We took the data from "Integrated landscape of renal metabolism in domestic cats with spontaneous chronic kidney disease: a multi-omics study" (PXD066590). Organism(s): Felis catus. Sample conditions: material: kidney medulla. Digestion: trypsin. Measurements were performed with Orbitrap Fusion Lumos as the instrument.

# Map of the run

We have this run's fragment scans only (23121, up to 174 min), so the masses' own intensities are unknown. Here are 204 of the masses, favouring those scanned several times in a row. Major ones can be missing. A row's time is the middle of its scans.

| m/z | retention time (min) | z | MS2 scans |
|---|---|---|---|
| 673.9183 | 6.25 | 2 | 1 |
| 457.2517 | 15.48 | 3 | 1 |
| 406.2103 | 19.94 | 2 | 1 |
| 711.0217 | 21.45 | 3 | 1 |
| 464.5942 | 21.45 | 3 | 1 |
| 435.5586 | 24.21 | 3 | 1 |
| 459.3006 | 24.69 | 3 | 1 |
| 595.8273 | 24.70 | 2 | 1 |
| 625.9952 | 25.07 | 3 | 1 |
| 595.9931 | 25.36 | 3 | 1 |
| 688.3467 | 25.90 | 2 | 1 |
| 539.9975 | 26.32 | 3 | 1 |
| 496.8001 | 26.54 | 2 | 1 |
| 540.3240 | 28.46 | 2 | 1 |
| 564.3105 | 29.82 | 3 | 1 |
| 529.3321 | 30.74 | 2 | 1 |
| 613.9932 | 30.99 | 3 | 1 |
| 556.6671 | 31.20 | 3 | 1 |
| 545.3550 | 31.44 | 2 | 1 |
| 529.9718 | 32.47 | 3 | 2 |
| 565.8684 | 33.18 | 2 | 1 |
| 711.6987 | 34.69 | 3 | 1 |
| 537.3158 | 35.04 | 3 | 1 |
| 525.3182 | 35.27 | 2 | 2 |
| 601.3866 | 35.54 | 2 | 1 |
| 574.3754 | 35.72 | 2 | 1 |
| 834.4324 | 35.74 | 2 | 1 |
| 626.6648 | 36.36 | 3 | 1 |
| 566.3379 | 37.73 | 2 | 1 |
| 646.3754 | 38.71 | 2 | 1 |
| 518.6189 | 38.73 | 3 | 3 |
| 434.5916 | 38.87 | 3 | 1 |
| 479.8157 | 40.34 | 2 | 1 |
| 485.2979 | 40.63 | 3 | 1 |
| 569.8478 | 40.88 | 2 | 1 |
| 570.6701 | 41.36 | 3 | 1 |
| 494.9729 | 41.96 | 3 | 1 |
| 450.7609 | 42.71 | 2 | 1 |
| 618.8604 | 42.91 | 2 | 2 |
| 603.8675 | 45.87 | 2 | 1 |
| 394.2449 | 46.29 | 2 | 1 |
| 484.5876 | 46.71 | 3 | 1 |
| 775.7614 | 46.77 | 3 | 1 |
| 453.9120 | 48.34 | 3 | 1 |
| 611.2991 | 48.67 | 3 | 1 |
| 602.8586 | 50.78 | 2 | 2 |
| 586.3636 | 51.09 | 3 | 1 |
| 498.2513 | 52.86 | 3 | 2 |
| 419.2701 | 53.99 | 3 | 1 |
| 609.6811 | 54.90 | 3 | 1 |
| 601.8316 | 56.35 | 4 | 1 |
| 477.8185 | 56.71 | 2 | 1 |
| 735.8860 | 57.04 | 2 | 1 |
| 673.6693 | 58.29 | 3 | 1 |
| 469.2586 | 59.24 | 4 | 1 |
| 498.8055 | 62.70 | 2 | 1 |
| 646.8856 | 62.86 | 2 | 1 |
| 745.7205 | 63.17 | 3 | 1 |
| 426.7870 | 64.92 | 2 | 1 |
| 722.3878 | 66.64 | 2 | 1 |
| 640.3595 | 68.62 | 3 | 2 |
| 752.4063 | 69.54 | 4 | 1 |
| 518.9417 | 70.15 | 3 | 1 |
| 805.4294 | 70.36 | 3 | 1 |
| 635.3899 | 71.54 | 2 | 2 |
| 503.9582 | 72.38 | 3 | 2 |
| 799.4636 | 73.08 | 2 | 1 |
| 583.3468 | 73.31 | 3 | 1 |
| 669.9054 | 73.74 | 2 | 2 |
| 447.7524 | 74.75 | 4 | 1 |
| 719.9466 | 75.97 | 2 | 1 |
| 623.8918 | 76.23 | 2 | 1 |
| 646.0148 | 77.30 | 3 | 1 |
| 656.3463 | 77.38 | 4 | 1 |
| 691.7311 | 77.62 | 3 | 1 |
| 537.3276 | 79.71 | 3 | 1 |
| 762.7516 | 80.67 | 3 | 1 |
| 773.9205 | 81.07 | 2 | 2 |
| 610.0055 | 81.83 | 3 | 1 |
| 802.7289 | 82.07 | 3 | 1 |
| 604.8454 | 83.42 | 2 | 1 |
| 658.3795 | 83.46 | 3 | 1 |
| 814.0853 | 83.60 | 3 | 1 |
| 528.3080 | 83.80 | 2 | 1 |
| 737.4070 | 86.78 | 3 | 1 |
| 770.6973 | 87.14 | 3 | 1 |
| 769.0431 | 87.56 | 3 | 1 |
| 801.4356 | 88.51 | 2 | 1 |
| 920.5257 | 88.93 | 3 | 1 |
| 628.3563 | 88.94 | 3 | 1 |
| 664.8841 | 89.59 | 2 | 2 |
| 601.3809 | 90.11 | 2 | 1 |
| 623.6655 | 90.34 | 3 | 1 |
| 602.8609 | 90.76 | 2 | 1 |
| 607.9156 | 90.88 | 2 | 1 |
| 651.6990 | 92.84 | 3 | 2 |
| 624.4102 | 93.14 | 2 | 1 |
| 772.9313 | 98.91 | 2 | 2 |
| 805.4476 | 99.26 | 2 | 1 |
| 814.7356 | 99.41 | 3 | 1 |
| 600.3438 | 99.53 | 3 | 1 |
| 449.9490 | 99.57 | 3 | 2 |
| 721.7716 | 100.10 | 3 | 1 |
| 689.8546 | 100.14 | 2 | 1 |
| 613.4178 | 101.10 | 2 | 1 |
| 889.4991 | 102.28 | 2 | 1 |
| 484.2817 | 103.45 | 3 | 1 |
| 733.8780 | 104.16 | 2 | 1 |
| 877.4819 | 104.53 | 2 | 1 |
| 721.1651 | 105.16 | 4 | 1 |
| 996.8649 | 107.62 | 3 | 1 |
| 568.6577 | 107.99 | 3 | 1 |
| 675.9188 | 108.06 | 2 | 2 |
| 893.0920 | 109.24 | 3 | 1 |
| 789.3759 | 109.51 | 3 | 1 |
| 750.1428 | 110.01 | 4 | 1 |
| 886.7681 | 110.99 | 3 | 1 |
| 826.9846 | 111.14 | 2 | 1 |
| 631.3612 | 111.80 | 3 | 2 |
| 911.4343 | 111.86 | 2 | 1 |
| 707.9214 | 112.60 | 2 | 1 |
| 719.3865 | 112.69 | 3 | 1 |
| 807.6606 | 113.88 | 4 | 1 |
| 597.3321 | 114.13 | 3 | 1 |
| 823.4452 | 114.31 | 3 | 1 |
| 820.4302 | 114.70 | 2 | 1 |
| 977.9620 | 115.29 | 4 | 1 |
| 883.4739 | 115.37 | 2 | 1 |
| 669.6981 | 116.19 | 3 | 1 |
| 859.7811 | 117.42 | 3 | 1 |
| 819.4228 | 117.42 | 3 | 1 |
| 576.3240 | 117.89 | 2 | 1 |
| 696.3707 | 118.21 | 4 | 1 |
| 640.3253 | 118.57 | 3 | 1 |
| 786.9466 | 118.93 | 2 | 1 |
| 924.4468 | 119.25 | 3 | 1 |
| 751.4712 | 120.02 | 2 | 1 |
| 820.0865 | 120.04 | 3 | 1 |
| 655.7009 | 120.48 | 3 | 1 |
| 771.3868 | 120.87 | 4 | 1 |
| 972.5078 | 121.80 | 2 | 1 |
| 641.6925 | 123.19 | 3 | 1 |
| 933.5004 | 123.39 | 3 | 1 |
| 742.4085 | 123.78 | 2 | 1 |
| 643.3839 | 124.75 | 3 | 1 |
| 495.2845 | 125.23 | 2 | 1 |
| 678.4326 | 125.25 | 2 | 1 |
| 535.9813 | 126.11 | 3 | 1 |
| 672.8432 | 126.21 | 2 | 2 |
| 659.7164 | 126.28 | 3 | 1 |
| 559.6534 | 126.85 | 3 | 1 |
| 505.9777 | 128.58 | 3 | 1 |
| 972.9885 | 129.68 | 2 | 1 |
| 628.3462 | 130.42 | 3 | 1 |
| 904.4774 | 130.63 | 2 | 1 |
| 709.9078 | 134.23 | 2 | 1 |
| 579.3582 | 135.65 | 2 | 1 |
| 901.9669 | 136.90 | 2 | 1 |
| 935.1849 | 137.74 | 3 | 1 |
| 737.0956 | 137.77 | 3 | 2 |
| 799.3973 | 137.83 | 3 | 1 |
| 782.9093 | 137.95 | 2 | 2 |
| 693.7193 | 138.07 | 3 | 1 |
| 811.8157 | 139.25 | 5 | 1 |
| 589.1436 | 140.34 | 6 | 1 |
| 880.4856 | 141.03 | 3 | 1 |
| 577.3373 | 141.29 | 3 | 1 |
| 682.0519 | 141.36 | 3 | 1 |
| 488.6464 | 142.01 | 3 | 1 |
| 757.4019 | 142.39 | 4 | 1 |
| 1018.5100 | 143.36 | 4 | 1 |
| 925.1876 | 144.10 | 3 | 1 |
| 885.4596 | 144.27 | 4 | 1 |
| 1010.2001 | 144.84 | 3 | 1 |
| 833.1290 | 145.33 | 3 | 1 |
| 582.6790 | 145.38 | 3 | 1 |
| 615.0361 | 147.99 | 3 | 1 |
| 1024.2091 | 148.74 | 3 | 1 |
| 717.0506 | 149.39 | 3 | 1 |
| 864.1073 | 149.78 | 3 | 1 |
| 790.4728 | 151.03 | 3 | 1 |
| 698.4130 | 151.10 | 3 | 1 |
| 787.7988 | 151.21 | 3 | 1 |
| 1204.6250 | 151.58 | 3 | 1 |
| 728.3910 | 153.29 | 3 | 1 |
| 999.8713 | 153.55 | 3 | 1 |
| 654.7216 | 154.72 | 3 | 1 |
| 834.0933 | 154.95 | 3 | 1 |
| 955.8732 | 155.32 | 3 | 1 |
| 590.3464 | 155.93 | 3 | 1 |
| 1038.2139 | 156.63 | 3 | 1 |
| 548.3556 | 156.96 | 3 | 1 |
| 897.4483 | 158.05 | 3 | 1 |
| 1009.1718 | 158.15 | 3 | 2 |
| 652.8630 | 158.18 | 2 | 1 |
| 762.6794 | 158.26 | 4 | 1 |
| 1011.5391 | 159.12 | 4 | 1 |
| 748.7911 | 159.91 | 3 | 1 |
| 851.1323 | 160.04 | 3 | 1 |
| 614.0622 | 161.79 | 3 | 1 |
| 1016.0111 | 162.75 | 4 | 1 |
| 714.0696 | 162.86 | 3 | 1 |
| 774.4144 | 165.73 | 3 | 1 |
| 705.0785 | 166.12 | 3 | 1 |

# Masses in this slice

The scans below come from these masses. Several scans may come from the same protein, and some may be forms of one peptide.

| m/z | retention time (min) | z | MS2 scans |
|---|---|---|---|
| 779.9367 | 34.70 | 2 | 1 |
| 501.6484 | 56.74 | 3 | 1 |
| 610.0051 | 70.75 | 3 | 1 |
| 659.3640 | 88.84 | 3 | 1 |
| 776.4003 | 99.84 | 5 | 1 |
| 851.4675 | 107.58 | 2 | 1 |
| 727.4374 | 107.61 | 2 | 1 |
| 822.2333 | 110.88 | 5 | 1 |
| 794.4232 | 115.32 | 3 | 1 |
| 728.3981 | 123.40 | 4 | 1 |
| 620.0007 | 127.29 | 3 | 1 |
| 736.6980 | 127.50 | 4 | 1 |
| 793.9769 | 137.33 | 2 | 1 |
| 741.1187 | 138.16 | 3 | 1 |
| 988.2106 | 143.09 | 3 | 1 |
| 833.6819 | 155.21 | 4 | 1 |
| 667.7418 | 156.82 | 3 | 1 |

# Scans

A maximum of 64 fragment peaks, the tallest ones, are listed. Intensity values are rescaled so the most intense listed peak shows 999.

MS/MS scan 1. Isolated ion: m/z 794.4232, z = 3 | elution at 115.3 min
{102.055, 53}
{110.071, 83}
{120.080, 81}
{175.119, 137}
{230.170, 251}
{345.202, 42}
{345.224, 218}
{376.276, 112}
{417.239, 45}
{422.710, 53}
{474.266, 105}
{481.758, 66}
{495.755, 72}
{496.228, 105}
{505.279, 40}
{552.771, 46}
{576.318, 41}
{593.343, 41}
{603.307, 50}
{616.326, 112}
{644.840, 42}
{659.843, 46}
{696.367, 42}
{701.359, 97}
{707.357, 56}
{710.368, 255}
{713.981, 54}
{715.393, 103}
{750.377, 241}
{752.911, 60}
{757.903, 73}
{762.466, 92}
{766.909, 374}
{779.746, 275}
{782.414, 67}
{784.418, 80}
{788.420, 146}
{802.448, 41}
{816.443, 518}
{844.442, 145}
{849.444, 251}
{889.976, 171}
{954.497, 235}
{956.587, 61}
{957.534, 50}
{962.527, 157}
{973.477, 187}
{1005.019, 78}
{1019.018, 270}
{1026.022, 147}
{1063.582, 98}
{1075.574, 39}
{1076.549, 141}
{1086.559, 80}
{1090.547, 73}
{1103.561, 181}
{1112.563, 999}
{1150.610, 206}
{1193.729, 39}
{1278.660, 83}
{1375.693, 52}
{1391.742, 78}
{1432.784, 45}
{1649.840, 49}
Fragment assignments: y1 +R at 175.119 | y3 +IG at 345.224 | y4 +E at 474.266 | y5 +E at 603.307 | y6 +F at 750.377 | y7 +V at 849.444 | y8 +L at 962.527 | y9 +T at 1063.582 | y10 +S at 1150.610 | y11 +Q at 1278.660 | y12 +L at 1391.742 | y14 +EE at 1649.840 | y18 2+ at 1026.022 | b3 +(+229.16)-TSS at 505.279 | b4 +A at 576.318 | b7 2+ +REE at 495.755 | b9 2+ +LQ at 616.326 | b10 2+ +S at 659.843 | b11 2+ +T at 710.368 | b12 2+ +L at 766.909 | b13 2+ +V at 816.443 | b14 2+ +F at 889.976 | b15 2+ +E at 954.497 | b16 2+ +E at 1019.018 | b5-NH3 at 715.393 | b6-NH3 at 844.442 | b7-NH3 at 973.477 | b8-NH3 at 1086.559 | b11-H2O 2+ at 701.359 | b12-H2O 2+ at 757.903 | prec-H2O 3+ at 788.420 | E immonium at 102.055 | F immonium at 120.080 | whole tag at 230.170
What it could be: {"(+229.16)-TSSAREELQSTLVFEEIGR": 0.99}
Source protein: Ketoreductase domain-containing protein (HSD17B4, A0ABI7YJ45)

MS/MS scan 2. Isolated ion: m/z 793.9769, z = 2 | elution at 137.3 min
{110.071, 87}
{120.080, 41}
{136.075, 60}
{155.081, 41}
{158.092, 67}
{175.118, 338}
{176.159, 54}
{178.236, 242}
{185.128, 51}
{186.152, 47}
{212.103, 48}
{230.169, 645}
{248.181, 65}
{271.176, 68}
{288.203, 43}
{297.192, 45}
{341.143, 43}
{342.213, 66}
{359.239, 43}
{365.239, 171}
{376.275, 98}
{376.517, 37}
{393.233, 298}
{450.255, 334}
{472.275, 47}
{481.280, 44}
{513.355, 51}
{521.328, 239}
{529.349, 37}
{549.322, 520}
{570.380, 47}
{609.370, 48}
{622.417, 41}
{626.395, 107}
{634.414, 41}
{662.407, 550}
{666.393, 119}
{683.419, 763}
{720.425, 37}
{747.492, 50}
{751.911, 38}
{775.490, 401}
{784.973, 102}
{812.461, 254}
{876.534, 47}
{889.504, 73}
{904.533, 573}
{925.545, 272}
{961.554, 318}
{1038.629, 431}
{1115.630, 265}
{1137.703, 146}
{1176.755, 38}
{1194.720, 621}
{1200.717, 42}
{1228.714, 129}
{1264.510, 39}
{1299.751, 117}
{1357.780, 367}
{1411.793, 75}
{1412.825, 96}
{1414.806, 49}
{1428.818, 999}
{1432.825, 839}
Fragment assignments: y1 +R at 175.118 | y2 +L at 288.203 | y3 +A at 359.239 | y5 +GI at 529.349 | y6 +P at 626.395 | y7 +G at 683.419 | y7 2+ at 342.213 | y8 +E at 812.461 | y9 +L at 925.545 | y10 +L at 1038.629 | y11 +V at 1137.703 | y12 +G at 1194.720 | b1 +(+229.16)-Y at 393.233 | b2 +G at 450.255 | b3 +V at 549.322 | b4 +L at 662.407 | b5 +L at 775.490 | b6 +E at 904.533 | b7 +G at 961.554 | b9 +PG at 1115.630 | b10 +I at 1228.714 | b11 +A at 1299.751 | b12 +L at 1412.825 | y1-NH3 at 158.092 | y2-NH3 at 271.176 | y6-NH3 at 609.370 | y7-NH3 at 666.393 | a1 at 365.239 | a3 at 521.328 | a4 at 634.414 | a5 at 747.492 | a6 at 876.534 | a10 at 1200.717 | prec-H2O 2+ at 784.973 | int. GP at 155.081 | int. IA at 185.128 | int. GPG at 212.103 | int. EGPG at 341.143 | Y immonium at 136.075 | whole tag at 230.169
What it could be: {"(+229.16)-YGVLLEGPGIALR": 0.99}
Source protein: Thioredoxin-dependent peroxide reductase, mitochondrial (PRDX3, A0ABI7WRS3)

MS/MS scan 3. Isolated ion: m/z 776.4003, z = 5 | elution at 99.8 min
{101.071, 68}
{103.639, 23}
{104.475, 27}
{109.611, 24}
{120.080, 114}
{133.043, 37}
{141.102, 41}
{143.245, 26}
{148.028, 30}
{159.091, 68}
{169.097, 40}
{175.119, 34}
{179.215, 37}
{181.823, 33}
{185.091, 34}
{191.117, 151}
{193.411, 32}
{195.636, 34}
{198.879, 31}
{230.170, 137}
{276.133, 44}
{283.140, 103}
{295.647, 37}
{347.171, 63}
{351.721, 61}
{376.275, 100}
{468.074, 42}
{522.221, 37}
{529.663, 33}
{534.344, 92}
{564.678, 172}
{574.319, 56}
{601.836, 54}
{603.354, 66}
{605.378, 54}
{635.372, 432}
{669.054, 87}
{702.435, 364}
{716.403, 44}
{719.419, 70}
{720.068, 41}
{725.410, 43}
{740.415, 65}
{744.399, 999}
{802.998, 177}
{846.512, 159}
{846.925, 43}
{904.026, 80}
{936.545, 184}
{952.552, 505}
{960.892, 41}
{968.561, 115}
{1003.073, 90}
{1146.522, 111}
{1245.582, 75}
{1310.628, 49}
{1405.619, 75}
Fragment assignments: y1 +K(+229.16) at 376.275 | y3 +AS at 534.344 | y4 +A at 605.378 | y5 +P at 702.435 | y5 2+ at 351.721 | y7 +PH at 936.545 | y11 2+ at 802.998 | y12 2+ +S at 846.512 | y12 3+ at 564.678 | y13 2+ +D at 904.026 | y14 2+ +P at 952.552 | y14 3+ at 635.372 | y15 2+ +T at 1003.073 | y15 3+ at 669.054 | b3 +AFQ at 347.171 | b10 at 1146.522 | b11 +V at 1245.582 | b12 +C(+57.02) at 1405.619 | a2 at 191.117 | int. PA-CO at 141.102 | int. PA at 169.097 | int. SP at 185.091 | int. FQ at 276.133 | int. PAN at 283.140 | Q immonium at 101.071 | F immonium at 120.080 | C(cam) immonium at 133.043 | W immonium at 159.091 | whole tag at 230.170
What it could be: {"AFQFVETHGEVC(+57.02)PANWTPDSPTIK(+229.16)PHPAASK(+229.16)": 0.90}
Source protein: Thioredoxin-dependent peroxide reductase, mitochondrial (PRDX3, A0ABI7WRS3)

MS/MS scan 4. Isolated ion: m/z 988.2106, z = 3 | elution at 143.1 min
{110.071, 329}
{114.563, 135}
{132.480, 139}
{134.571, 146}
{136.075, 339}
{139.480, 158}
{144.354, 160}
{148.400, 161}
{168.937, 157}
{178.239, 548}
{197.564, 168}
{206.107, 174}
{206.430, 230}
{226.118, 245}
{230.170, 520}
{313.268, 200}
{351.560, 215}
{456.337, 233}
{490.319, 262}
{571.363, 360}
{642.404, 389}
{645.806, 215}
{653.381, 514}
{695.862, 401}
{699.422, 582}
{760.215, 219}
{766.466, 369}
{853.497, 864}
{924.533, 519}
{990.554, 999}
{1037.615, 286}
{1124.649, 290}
Fragment assignments: y2 +NK(+229.16) at 490.319 | y3 +Y at 653.381 | y4 +L at 766.466 | y5 +S at 853.497 | y6 +H at 990.554 | b2 +(+229.16)-II at 456.337 | b3 +D at 571.363 | b4 +A at 642.404 | b5 +G at 699.422 | b7 +PQ at 924.533 | b8 +L at 1037.615 | b9 +S at 1124.649 | int. PQ at 226.118 | H immonium at 110.071 | Y immonium at 136.075 | whole tag at 230.170
What it could be: {"(+229.16)-IIDAGPQLSGSLDYNVVHSLYNK(+229.16) as its M+1 isotope": 0.99}
Source protein: Family with sequence similarity 91 member A1 (FAM91A1, A0ABI7YF93)

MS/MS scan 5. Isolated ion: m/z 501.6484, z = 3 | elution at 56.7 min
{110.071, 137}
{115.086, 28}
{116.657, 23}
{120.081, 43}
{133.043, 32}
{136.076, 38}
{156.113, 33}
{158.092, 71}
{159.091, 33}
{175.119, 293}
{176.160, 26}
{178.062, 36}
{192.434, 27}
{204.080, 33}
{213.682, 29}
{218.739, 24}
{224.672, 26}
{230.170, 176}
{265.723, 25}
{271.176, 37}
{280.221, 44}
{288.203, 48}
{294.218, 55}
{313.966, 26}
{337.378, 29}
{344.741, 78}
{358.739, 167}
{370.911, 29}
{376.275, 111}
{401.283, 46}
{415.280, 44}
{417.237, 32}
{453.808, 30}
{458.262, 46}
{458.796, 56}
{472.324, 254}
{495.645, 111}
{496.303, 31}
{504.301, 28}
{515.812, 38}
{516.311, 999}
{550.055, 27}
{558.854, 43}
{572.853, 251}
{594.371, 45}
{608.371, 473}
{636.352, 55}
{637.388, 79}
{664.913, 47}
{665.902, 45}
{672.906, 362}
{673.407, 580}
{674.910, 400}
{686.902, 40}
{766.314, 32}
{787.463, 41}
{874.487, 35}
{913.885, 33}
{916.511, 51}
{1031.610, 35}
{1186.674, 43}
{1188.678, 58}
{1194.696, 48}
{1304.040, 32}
Fragment assignments: y1 +R at 175.119 | y2 +L at 288.203 | y4 +IA at 472.324 | y7 +LSD at 787.463 | y8 +E at 916.511 | b1 2+ +(+229.16)-K(+229.16) at 294.218 | b2 2+ +E at 358.739 | b3 2+ +L at 415.280 | b4 2+ +S at 458.796 | b5 +D at 1031.610 | b5 2+ at 516.311 | b6 2+ +I at 572.853 | b7 2+ +A at 608.371 | b8 2+ +L at 664.913 | y1-NH3 at 158.092 | y2-NH3 at 271.176 | prec-H2O 3+ at 495.645 | whole tag at 230.170
What it could be: {"(+229.16)-K(+229.16)ELSDIALR": 0.99}
Source protein: Fructose-bisphosphate aldolase (ALDOC, A0ABI7ZFD5)

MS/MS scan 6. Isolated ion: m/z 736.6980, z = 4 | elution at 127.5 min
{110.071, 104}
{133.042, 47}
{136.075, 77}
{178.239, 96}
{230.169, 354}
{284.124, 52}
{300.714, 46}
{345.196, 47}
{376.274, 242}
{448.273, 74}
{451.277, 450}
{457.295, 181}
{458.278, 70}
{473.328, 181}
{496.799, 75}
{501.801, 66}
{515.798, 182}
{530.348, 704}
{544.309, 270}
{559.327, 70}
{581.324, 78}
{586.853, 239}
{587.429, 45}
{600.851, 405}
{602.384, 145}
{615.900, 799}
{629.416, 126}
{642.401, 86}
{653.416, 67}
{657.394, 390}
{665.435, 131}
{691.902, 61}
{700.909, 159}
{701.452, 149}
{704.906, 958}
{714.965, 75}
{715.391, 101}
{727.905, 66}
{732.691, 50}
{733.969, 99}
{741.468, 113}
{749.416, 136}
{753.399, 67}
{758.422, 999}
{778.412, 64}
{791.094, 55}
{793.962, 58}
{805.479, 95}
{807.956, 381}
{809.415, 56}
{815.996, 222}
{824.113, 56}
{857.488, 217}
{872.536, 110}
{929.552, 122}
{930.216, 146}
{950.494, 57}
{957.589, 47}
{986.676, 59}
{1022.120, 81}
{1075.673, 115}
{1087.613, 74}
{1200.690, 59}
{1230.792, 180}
Fragment assignments: y1 +K(+229.16) at 376.274 | y3 +PG at 530.348 | y4 +V at 629.416 | y5 +K(+229.16) at 986.676 | y7 +PF at 1230.792 | y7 2+ at 615.900 | y8 2+ +V at 665.435 | y9 2+ +V at 714.965 | y11 2+ +SD at 815.996 | y12 2+ +L at 872.536 | y14 2+ +GL at 957.589 | y15 2+ +E at 1022.120 | b1 +(+229.16)-K(+229.16) at 587.429 | b4 2+ +AQD at 451.277 | b5 2+ +E at 515.798 | b6 +G at 1087.613 | b6 2+ at 544.309 | b7 +L at 1200.690 | b7 2+ at 600.851 | b8 2+ +L at 657.394 | b9 2+ +S at 700.909 | b10 2+ +D at 758.422 | b11 2+ +V at 807.956 | b12 2+ +V at 857.488 | b16 3+ at 805.479 | b9-H2O 2+ at 691.902 | b10-H2O 2+ at 749.416 | int. PFK(+229.16) at 602.384 | int. VPFK(+229.16) at 701.452 | whole tag at 230.169
What it could be: {"(+229.16)-K(+229.16)AQDEGLLSDVVPFK(+229.16)VPGK(+229.16)": 0.98}
Source protein: Trifunctional enzyme subunit beta, mitochondrial (HADHB, A0ABI7XL76)

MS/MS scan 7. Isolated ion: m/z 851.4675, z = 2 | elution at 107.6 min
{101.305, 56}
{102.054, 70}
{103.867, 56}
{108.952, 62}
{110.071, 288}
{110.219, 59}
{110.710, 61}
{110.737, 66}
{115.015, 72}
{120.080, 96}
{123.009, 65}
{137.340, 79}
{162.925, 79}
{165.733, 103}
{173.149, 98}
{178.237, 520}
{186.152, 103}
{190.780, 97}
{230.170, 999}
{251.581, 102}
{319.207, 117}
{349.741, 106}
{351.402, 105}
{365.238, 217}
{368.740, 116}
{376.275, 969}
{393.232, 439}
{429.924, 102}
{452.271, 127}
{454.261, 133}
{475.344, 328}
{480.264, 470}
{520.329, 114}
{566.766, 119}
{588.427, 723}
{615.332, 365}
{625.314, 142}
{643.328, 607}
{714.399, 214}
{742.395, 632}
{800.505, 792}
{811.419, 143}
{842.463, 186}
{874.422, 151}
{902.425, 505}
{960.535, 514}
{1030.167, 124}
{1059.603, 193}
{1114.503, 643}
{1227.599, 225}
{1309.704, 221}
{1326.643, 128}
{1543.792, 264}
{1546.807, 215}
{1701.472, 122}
Fragment assignments: y1 +K(+229.16) at 376.275 | y2 +V at 475.344 | y3 +L at 588.427 | y5 +PD at 800.505 | y6 +C(+57.02) at 960.535 | y7 +V at 1059.603 | y9 +SY at 1309.704 | b1 +(+229.16)-Y at 393.232 | b2 +S at 480.264 | b3 +Y at 643.328 | b4 +V at 742.395 | b5 +C(+57.02) at 902.425 | b7 +PD at 1114.503 | b8 +L at 1227.599 | b3-H2O at 625.314 | a1 at 365.238 | a2 at 452.271 | a3 at 615.332 | a4 at 714.399 | prec-H2O 2+ at 842.463 | whole tag at 230.170
What it could be: {"(+229.16)-YSYVC(+57.02)PDLVK(+229.16)": 0.99}
Source protein: Actin related protein 3 (ACTR3, A0ABI7YWM1)

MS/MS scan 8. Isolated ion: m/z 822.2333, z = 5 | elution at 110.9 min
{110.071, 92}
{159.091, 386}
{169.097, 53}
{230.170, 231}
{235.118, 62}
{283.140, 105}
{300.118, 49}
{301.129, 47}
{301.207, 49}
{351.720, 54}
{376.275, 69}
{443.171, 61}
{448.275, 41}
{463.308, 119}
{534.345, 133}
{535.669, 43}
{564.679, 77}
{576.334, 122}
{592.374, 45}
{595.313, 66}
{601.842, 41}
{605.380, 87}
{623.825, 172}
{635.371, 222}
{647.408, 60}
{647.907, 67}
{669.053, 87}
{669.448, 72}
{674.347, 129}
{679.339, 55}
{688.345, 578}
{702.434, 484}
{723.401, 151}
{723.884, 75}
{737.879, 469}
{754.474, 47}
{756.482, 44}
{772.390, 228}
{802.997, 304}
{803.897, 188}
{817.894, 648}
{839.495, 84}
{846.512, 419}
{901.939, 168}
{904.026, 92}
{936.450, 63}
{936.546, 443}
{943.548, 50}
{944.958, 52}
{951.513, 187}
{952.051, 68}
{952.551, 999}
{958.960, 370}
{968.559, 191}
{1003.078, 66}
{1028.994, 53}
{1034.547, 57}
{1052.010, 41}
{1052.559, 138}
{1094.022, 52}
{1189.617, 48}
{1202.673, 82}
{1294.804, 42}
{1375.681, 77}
Relative to scan 3, this peptide measures about 229.16 Da heavier. Shared peaks include that scan's y11 2+, y12 2+, y12 3+, y13 2+, y14 2+, y14 3+, y15 2+ and y15 3+. Shifted by that mass: that scan's b3 to 576.334, b10 to 1375.681.
Fragment assignments: y1 +K(+229.16) at 376.275 | y2 +S at 463.308 | y3 +A at 534.345 | y4 +A at 605.380 | y5 +P at 702.434 | y5 2+ at 351.720 | y6 +H at 839.495 | y7 +P at 936.546 | y8 2+ +K(+229.16) at 647.408 | y10 2+ +TI at 754.474 | y11 2+ +P at 802.997 | y11 3+ at 535.669 | y12 2+ +S at 846.512 | y12 3+ at 564.679 | y13 2+ +D at 904.026 | y14 2+ +P at 952.551 | y14 3+ at 635.371 | y15 2+ +T at 1003.078 | y15 3+ at 669.053 | b1 +(+229.16)-A at 301.207 | b2 +F at 448.275 | b3 +Q at 576.334 | b4 +F at 723.401 | b6 +VE at 951.513 | b7 +T at 1052.559 | b8 +H at 1189.617 | b8 2+ at 595.313 | b9 2+ +G at 623.825 | b10 +E at 1375.681 | b10 2+ at 688.345 | b11 2+ +V at 737.879 | b12 2+ +C(+57.02) at 817.894 | b14 2+ +PA at 901.939 | b15 2+ +N at 958.960 | b16 2+ +W at 1052.010 | y14-H2O 2+ at 943.548 | b7-H2O at 1034.547 | b10-H2O 2+ at 679.339 | int. PA at 169.097 | int. PH at 235.118 | int. PAN at 283.140 | int. PDS at 300.118 | int. NW at 301.129 | int. C(+57.02)PAN at 443.171 | int. K(+229.16)PH at 592.374 | int. PTIK(+229.16) at 669.448 | H immonium at 110.071 | W immonium at 159.091 | whole tag at 230.170 | y8 2+ isotope at 647.907
What it could be: {"(+229.16)-AFQFVETHGEVC(+57.02)PANWTPDSPTIK(+229.16)PHPAASK(+229.16)": 0.99}
Source protein: Thioredoxin-dependent peroxide reductase, mitochondrial (PRDX3, A0ABI7WRS3)

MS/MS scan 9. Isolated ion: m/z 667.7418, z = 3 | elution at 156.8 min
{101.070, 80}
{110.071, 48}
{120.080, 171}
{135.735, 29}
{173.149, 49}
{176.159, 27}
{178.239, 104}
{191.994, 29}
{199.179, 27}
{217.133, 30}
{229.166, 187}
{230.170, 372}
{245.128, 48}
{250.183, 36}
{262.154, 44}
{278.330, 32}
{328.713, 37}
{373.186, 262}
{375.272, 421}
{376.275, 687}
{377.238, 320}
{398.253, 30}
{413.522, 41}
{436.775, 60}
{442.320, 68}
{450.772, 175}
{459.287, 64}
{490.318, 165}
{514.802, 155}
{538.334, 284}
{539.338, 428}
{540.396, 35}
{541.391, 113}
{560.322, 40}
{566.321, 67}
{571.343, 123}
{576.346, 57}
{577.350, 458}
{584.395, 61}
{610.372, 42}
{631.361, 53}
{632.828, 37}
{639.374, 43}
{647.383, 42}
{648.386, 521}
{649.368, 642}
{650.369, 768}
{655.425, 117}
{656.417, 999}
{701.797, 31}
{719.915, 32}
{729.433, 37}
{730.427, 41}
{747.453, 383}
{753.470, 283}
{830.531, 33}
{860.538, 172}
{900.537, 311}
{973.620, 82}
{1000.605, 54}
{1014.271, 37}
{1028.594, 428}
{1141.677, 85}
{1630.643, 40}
Fragment assignments: y1 +K(+229.16) at 376.275 | y2 +N at 490.318 | y3 +S at 577.350 | y4 +A at 648.386 | y5 +V at 747.453 | y6 +L at 860.538 | y7 +I at 973.620 | b2 +(+229.16)-VI at 442.320 | b3 +V at 541.391 | b4 +D at 656.417 | b5 +P at 753.470 | b6 +F at 900.537 | b7 +Q at 1028.594 | b8 +I at 1141.677 | y3-NH3 at 560.322 | y4-NH3 at 631.361 | y5-NH3 at 730.427 | a7 at 1000.605 | int. PF-CO at 217.133 | int. PF at 245.128 | int. PFQ at 373.186 | Q immonium at 101.070 | F immonium at 120.080 | whole tag at 230.170
What it could be: {"(+229.16)-VIVDPFQILVASNK(+229.16)": 0.99}
Source protein: TP53RK binding protein (TPRKB, A0ABI7XF25)

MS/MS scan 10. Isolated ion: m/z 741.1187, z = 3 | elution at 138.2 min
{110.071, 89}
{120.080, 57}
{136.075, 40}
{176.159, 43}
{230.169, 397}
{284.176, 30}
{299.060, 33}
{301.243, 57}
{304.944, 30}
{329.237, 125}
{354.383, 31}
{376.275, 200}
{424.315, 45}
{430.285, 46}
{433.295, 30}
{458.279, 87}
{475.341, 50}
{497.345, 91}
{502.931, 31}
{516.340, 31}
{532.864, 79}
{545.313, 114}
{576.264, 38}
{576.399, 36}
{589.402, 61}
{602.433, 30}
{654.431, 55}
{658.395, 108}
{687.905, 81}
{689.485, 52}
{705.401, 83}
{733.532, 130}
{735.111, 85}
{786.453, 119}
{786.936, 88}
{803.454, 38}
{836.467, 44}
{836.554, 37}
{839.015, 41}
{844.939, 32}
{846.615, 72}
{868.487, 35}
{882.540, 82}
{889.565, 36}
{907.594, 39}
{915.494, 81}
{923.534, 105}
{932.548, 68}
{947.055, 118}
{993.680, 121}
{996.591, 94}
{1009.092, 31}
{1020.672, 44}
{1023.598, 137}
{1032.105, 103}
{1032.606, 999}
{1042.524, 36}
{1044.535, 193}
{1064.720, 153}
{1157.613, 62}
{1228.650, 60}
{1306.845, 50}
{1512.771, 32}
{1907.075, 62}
Fragment assignments: y1 +K(+229.16) at 376.275 | y2 +K(+229.16) at 733.532 | y3 +L at 846.615 | y4 +F at 993.680 | y4 2+ at 497.345 | y5 +A at 1064.720 | y5 2+ at 532.864 | y6 2+ +I at 589.402 | y7 +E at 1306.845 | y10 2+ +LQE at 839.015 | y11 2+ +S at 882.540 | y12 2+ +E at 947.055 | b1 +(+229.16)-V at 329.237 | b2 +E at 458.279 | b3 +S at 545.313 | b4 +L at 658.395 | b5 +Q at 786.453 | b6 +E at 915.494 | b7 +E at 1044.535 | b8 +I at 1157.613 | b9 +A at 1228.650 | b12 2+ +FLK(+229.16) at 923.534 | a1 at 301.243 | a2 at 430.285 | prec-H2O 3+ at 735.111 | F immonium at 120.080 | whole tag at 230.169
What it could be: {"(+229.16)-VESLQEEIAFLK(+229.16)K(+229.16)": 0.99}
Source protein: Vimentin (VIM, A0ABI7YXG4)

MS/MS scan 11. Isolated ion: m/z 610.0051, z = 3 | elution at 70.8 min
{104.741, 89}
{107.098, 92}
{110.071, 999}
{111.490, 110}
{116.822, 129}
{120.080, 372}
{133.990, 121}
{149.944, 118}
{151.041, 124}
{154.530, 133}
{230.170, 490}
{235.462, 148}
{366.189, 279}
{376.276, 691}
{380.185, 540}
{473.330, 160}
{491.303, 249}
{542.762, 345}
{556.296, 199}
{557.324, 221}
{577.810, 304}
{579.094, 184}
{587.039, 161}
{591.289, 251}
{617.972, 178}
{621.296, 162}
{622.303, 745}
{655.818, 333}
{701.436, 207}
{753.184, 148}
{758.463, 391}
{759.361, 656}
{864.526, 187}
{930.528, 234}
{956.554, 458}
Fragment assignments: y1 +K(+229.16) at 376.276 | y2 +D at 491.303 | y4 +PL at 701.436 | y5 +G at 758.463 | y7 +PT at 956.554 | b3 +(+229.16)-DYN at 622.303 | b4 +H at 759.361 | b4 2+ at 380.185 | H immonium at 110.071 | whole tag at 230.170
What it could be: {"(+229.16)-DYNHLPTGPLDK(+229.16)": 0.99}
Source protein: Mitochondrial ATP synthase regulatory component factor B (DMAC2L, A0ABI7WN93)

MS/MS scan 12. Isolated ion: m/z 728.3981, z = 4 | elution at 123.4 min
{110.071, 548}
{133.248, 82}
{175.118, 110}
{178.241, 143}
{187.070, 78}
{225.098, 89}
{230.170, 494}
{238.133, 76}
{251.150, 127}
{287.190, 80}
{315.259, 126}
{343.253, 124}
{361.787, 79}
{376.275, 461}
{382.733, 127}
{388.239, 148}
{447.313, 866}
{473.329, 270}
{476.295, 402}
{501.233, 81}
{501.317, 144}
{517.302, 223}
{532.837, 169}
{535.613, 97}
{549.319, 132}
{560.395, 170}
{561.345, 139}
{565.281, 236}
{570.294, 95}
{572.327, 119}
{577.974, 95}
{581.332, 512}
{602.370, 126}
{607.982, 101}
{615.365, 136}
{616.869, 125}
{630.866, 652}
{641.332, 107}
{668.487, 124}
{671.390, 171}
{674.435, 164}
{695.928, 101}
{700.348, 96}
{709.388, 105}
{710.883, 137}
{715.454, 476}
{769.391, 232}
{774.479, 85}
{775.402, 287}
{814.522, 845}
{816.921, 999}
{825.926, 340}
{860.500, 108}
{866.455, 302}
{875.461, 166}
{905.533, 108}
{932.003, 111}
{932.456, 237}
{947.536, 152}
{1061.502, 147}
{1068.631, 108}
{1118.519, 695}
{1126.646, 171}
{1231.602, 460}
Fragment assignments: y1 +K(+229.16) at 376.275 | y2 +A at 447.313 | y3 +L at 560.395 | y4 +N at 674.435 | y6 +GE at 860.500 | y7 +S at 947.536 | b1 +(+229.16)-I at 343.253 | b6 at 905.533 | b7 2+ +Q at 517.302 | b8 2+ +Q at 581.332 | b9 2+ +V at 630.866 | b10 2+ +C(+57.02) at 710.883 | b11 2+ +E at 775.402 | b12 2+ +T at 825.926 | b13 2+ +V at 875.461 | b14 2+ +L at 932.003 | b8-H2O 2+ at 572.327 | b12-H2O 2+ at 816.921 | b13-H2O 2+ at 866.455 | a1 at 315.259 | int. GE at 187.070 | int. SH at 225.098 | int. HI at 251.150 | H immonium at 110.071 | whole tag at 230.170
What it could be: {"(+229.16)-IPQSHIQQVC(+57.02)ETVLTSGENLAK(+229.16)": 0.99}
Source protein: Glutathione S-transferase LANCL1 (LANCL1, A0ABI7Z5W9)

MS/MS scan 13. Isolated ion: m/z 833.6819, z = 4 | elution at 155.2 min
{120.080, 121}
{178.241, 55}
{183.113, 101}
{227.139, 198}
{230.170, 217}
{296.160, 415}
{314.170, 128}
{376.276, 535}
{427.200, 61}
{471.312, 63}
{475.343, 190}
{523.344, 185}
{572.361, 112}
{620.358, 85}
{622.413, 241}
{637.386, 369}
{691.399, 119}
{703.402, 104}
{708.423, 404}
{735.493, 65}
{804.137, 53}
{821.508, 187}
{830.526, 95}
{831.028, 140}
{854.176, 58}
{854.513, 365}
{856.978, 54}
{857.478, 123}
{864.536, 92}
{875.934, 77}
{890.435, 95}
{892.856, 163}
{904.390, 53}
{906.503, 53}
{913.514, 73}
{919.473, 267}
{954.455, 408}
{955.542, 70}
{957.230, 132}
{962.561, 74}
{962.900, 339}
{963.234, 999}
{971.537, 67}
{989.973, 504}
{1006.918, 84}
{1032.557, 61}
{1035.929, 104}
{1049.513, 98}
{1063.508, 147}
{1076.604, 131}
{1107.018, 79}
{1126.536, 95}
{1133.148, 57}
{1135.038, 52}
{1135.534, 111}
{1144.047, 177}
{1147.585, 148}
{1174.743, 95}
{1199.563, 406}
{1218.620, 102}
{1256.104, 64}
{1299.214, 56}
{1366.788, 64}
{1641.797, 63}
Fragment assignments: y1 +K(+229.16) at 376.276 | y2 +F at 523.344 | y3 +N at 637.386 | y4 +A at 708.423 | y5 +L at 821.508 | b3 +(+229.16)-AGL at 471.312 | b4 +T at 572.361 | b5 +M at 703.402 | b7 +TD at 919.473 | b8 +I at 1032.557 | b9 +D at 1147.585 | b10 +A at 1218.620 | b13 +FEF at 1641.797 | b15 2+ +HE at 954.455 | b16 2+ +A at 989.973 | b17 2+ +F at 1063.508 | b18 2+ +S at 1107.018 | b19 2+ +G at 1135.534 | b20 2+ +Q at 1199.563 | b21 2+ +I at 1256.104 | y3-NH3 at 620.358 | y4-NH3 at 691.399 | b19-H2O 2+ at 1126.536 | F immonium at 120.080 | whole tag at 230.170
What it could be: {"(+229.16)-AGLTMTDIDAFEFHEAFSGQILANFK(+229.16)": 0.99}
Source protein: Trifunctional enzyme subunit beta, mitochondrial (HADHB, A0ABI7XL76)

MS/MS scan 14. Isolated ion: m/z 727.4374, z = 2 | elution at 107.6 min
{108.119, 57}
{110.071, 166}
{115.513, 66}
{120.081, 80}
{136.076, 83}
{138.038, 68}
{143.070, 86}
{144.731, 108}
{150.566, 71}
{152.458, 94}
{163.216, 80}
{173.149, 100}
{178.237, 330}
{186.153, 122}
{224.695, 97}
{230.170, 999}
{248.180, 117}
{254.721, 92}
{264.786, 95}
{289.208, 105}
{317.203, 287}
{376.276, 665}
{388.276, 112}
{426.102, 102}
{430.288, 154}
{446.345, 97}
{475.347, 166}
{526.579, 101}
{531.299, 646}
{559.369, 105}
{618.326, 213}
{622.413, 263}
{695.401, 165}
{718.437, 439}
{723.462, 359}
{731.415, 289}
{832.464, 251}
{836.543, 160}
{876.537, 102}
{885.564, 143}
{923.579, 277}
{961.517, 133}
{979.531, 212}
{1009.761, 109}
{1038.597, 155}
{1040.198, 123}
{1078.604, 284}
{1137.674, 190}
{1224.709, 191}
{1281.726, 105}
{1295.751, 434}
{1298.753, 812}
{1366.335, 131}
Fragment assignments: y1 +K(+229.16) at 376.276 | y2 +V at 475.347 | y3 +F at 622.413 | y4 +T at 723.462 | y5 +L at 836.543 | y6 +S at 923.579 | y7 +D at 1038.597 | y8 +V at 1137.674 | b1 +(+229.16)-S at 317.203 | b3 +VD at 531.299 | b4 +S at 618.326 | b5 +L at 731.415 | b6 +T at 832.464 | b7 +F at 979.531 | b8 +V at 1078.604 | b7-H2O at 961.517 | a1 at 289.208 | a2 at 388.276 | prec-H2O 2+ at 718.437 | F immonium at 120.081 | whole tag at 230.170
What it could be: {"(+229.16)-SVDSLTFVK(+229.16)": 0.99}
Source protein: Choline/carnitine acyltransferase domain-containing protein (CRAT, A0ABI7XV32)

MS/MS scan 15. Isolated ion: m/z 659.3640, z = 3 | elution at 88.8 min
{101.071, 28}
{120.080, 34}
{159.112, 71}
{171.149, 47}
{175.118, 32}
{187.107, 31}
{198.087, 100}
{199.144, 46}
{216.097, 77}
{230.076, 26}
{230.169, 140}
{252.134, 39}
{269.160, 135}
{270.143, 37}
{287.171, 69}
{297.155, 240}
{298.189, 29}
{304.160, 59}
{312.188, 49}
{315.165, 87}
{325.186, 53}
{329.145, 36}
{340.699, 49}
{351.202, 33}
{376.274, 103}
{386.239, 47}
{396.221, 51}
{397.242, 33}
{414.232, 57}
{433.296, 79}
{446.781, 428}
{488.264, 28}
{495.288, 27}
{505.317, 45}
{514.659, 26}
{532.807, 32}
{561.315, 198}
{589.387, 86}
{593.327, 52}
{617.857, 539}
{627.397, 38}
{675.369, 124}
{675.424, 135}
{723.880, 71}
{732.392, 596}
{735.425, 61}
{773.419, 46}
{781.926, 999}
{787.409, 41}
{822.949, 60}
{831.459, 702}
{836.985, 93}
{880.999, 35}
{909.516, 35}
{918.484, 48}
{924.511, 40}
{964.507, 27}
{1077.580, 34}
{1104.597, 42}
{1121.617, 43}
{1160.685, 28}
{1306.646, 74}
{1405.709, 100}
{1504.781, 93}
Fragment assignments: y1 +K(+229.16) at 376.274 | y2 +G at 433.296 | y4 +GV at 589.387 | y6 2+ +FR at 446.781 | y8 2+ +GD at 532.807 | y9 +G at 1121.617 | y9 2+ at 561.315 | y10 2+ +L at 617.857 | y11 2+ +D at 675.369 | y12 2+ +N at 732.392 | y13 2+ +V at 781.926 | y14 2+ +V at 831.459 | y15 2+ +V at 880.999 | y16 2+ +S at 924.511 | b3 +GAS at 216.097 | b4 +V at 315.165 | b5 +V at 414.232 | y9-NH3 at 1104.597 | y12-NH3 2+ at 723.880 | y13-NH3 2+ at 773.419 | y14-NH3 2+ at 822.949 | b3-H2O at 198.087 | b4-H2O at 297.155 | b5-H2O at 396.221 | b6-H2O at 495.288 | a2 at 101.071 | a4 at 287.171 | a5 at 386.239 | int. SV-CO at 159.112 | int. VV-CO at 171.149 | int. SV at 187.107 | int. VV at 199.144 | int. ND at 230.076 | int. VND at 329.145 | F immonium at 120.080 | whole tag at 230.169
What it could be: {"GASVVVNDLGGDFRGVGK(+229.16)": 0.99}
Source protein: Ketoreductase domain-containing protein (HSD17B4, A0ABI7YJ45)

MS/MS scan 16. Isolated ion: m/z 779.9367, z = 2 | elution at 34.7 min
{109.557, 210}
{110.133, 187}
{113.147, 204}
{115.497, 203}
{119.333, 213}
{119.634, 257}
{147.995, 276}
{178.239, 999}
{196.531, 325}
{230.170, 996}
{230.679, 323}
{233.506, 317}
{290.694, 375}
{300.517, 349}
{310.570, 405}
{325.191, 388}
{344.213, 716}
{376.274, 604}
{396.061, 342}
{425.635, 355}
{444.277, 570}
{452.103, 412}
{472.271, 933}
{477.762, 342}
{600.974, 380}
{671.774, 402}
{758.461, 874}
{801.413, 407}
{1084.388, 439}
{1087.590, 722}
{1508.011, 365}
Fragment assignments: y1 +K(+229.16) at 376.274 | y5 at 758.461 | y8 +PMT at 1087.590 | b1 +(+229.16)-N at 344.213 | b2 +Q at 472.271 | b5 +PMT at 801.413 | a2 at 444.277 | whole tag at 230.170
What it could be: {"(+229.16)-NQPMTPEGVK(+229.16)": 0.90}
Source protein: Ketoreductase domain-containing protein (HSD17B4, A0ABI7YJ45)

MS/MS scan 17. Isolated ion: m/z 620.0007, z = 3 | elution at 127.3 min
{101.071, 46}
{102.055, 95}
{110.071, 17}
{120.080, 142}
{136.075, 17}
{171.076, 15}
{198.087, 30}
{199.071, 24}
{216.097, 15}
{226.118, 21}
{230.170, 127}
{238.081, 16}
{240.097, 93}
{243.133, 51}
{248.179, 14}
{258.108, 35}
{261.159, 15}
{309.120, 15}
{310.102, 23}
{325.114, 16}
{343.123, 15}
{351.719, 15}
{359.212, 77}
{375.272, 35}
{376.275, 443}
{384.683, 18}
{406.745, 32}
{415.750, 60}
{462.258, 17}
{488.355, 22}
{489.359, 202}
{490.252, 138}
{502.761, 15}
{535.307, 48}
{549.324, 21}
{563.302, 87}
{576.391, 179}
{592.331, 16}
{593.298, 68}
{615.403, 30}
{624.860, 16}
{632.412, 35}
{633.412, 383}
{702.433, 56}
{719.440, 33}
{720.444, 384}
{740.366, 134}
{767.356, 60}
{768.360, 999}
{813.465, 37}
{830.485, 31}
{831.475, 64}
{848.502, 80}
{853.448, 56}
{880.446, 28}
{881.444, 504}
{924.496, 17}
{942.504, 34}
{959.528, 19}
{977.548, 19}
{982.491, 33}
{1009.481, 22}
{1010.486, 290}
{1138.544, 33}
Fragment assignments: y1 +K(+229.16) at 376.275 | y2 +L at 489.359 | y3 +S at 576.391 | y4 +G at 633.412 | y5 +S at 720.444 | y6 +Q at 848.502 | y7 +E at 977.548 | b1 +(+229.16)-E at 359.212 | b2 +M at 490.252 | b4 +MF at 768.360 | b5 +L at 881.444 | b6 +E at 1010.486 | b7 +Q at 1138.544 | y4-H2O at 615.403 | y5-H2O at 702.433 | y5-H2O 2+ at 351.719 | y6-H2O at 830.485 | y6-NH3 at 831.475 | y6-H2O 2+ at 415.750 | y7-H2O at 959.528 | a2 at 462.258 | a3 at 593.298 | a4 at 740.366 | a5 at 853.448 | a6 at 982.491 | int. QS-H2O at 198.087 | int. QS at 216.097 | int. EQ-H2O at 240.097 | int. LE at 243.133 | int. EQ at 258.108 | int. FL at 261.159 | Q immonium at 101.071 | E immonium at 102.055 | F immonium at 120.080 | whole tag at 230.170
What it could be: {"(+229.16)-EMMFLEQSGSLK(+229.16)": 0.99}
Source protein: L-gulonate 3-dehydrogenase (CRYL1, A0ABI7YSW0)

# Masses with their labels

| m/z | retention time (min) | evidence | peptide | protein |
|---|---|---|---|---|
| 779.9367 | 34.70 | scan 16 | (+229.16)-NQPMTPEGVK(+229.16) | HSD17B4 |
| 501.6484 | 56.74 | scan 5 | (+229.16)-K(+229.16)ELSDIALR | ALDOC |
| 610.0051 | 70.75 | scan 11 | (+229.16)-DYNHLPTGPLDK(+229.16) | DMAC2L |
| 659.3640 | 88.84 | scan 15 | GASVVVNDLGGDFRGVGK(+229.16) | HSD17B4 |
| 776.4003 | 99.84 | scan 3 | AFQFVETHGEVC(+57.02)PANWTPDSPTIK(+229.16)PHPAASK(+229.16) | PRDX3 |
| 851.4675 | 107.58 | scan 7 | (+229.16)-YSYVC(+57.02)PDLVK(+229.16) | ACTR3 |
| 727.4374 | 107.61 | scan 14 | (+229.16)-SVDSLTFVK(+229.16) | CRAT |
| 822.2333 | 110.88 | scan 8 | (+229.16)-AFQFVETHGEVC(+57.02)PANWTPDSPTIK(+229.16)PHPAASK(+229.16) | PRDX3 |
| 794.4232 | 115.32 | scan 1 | (+229.16)-TSSAREELQSTLVFEEIGR | HSD17B4 |
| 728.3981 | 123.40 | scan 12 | (+229.16)-IPQSHIQQVC(+57.02)ETVLTSGENLAK(+229.16) | LANCL1 |
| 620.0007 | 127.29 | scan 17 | (+229.16)-EMMFLEQSGSLK(+229.16) | CRYL1 |
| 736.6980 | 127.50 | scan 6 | (+229.16)-K(+229.16)AQDEGLLSDVVPFK(+229.16)VPGK(+229.16) | HADHB |
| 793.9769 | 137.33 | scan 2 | (+229.16)-YGVLLEGPGIALR | PRDX3 |
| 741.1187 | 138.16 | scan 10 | (+229.16)-VESLQEEIAFLK(+229.16)K(+229.16) | VIM |
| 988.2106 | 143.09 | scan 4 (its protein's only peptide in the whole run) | (+229.16)-IIDAGPQLSGSLDYNVVHSLYNK(+229.16) as its M+1 isotope | FAM91A1 (rests on one peptide) |
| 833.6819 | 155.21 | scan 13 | (+229.16)-AGLTMTDIDAFEFHEAFSGQILANFK(+229.16) | HADHB |
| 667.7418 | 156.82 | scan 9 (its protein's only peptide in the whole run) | (+229.16)-VIVDPFQILVASNK(+229.16) | TPRKB (rests on one peptide) |

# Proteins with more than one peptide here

- Scans 1, 15 and 16: 3 peptides of Ketoreductase domain-containing protein (HSD17B4, A0ABI7YJ45). These scans cover residues 33-50, 261-270 and 591-609 of its 712 residues.
- Scans 2, 3 and 8: 2 peptides of Thioredoxin-dependent peroxide reductase, mitochondrial (PRDX3, A0ABI7WRS3). These scans cover residues 173-185 and 219-249 of its 257 residues.
- Scans 6 and 13: 2 peptides of Trifunctional enzyme subunit beta, mitochondrial (HADHB, A0ABI7XL76). These scans cover residues 289-307 and 401-426 of its 509 residues.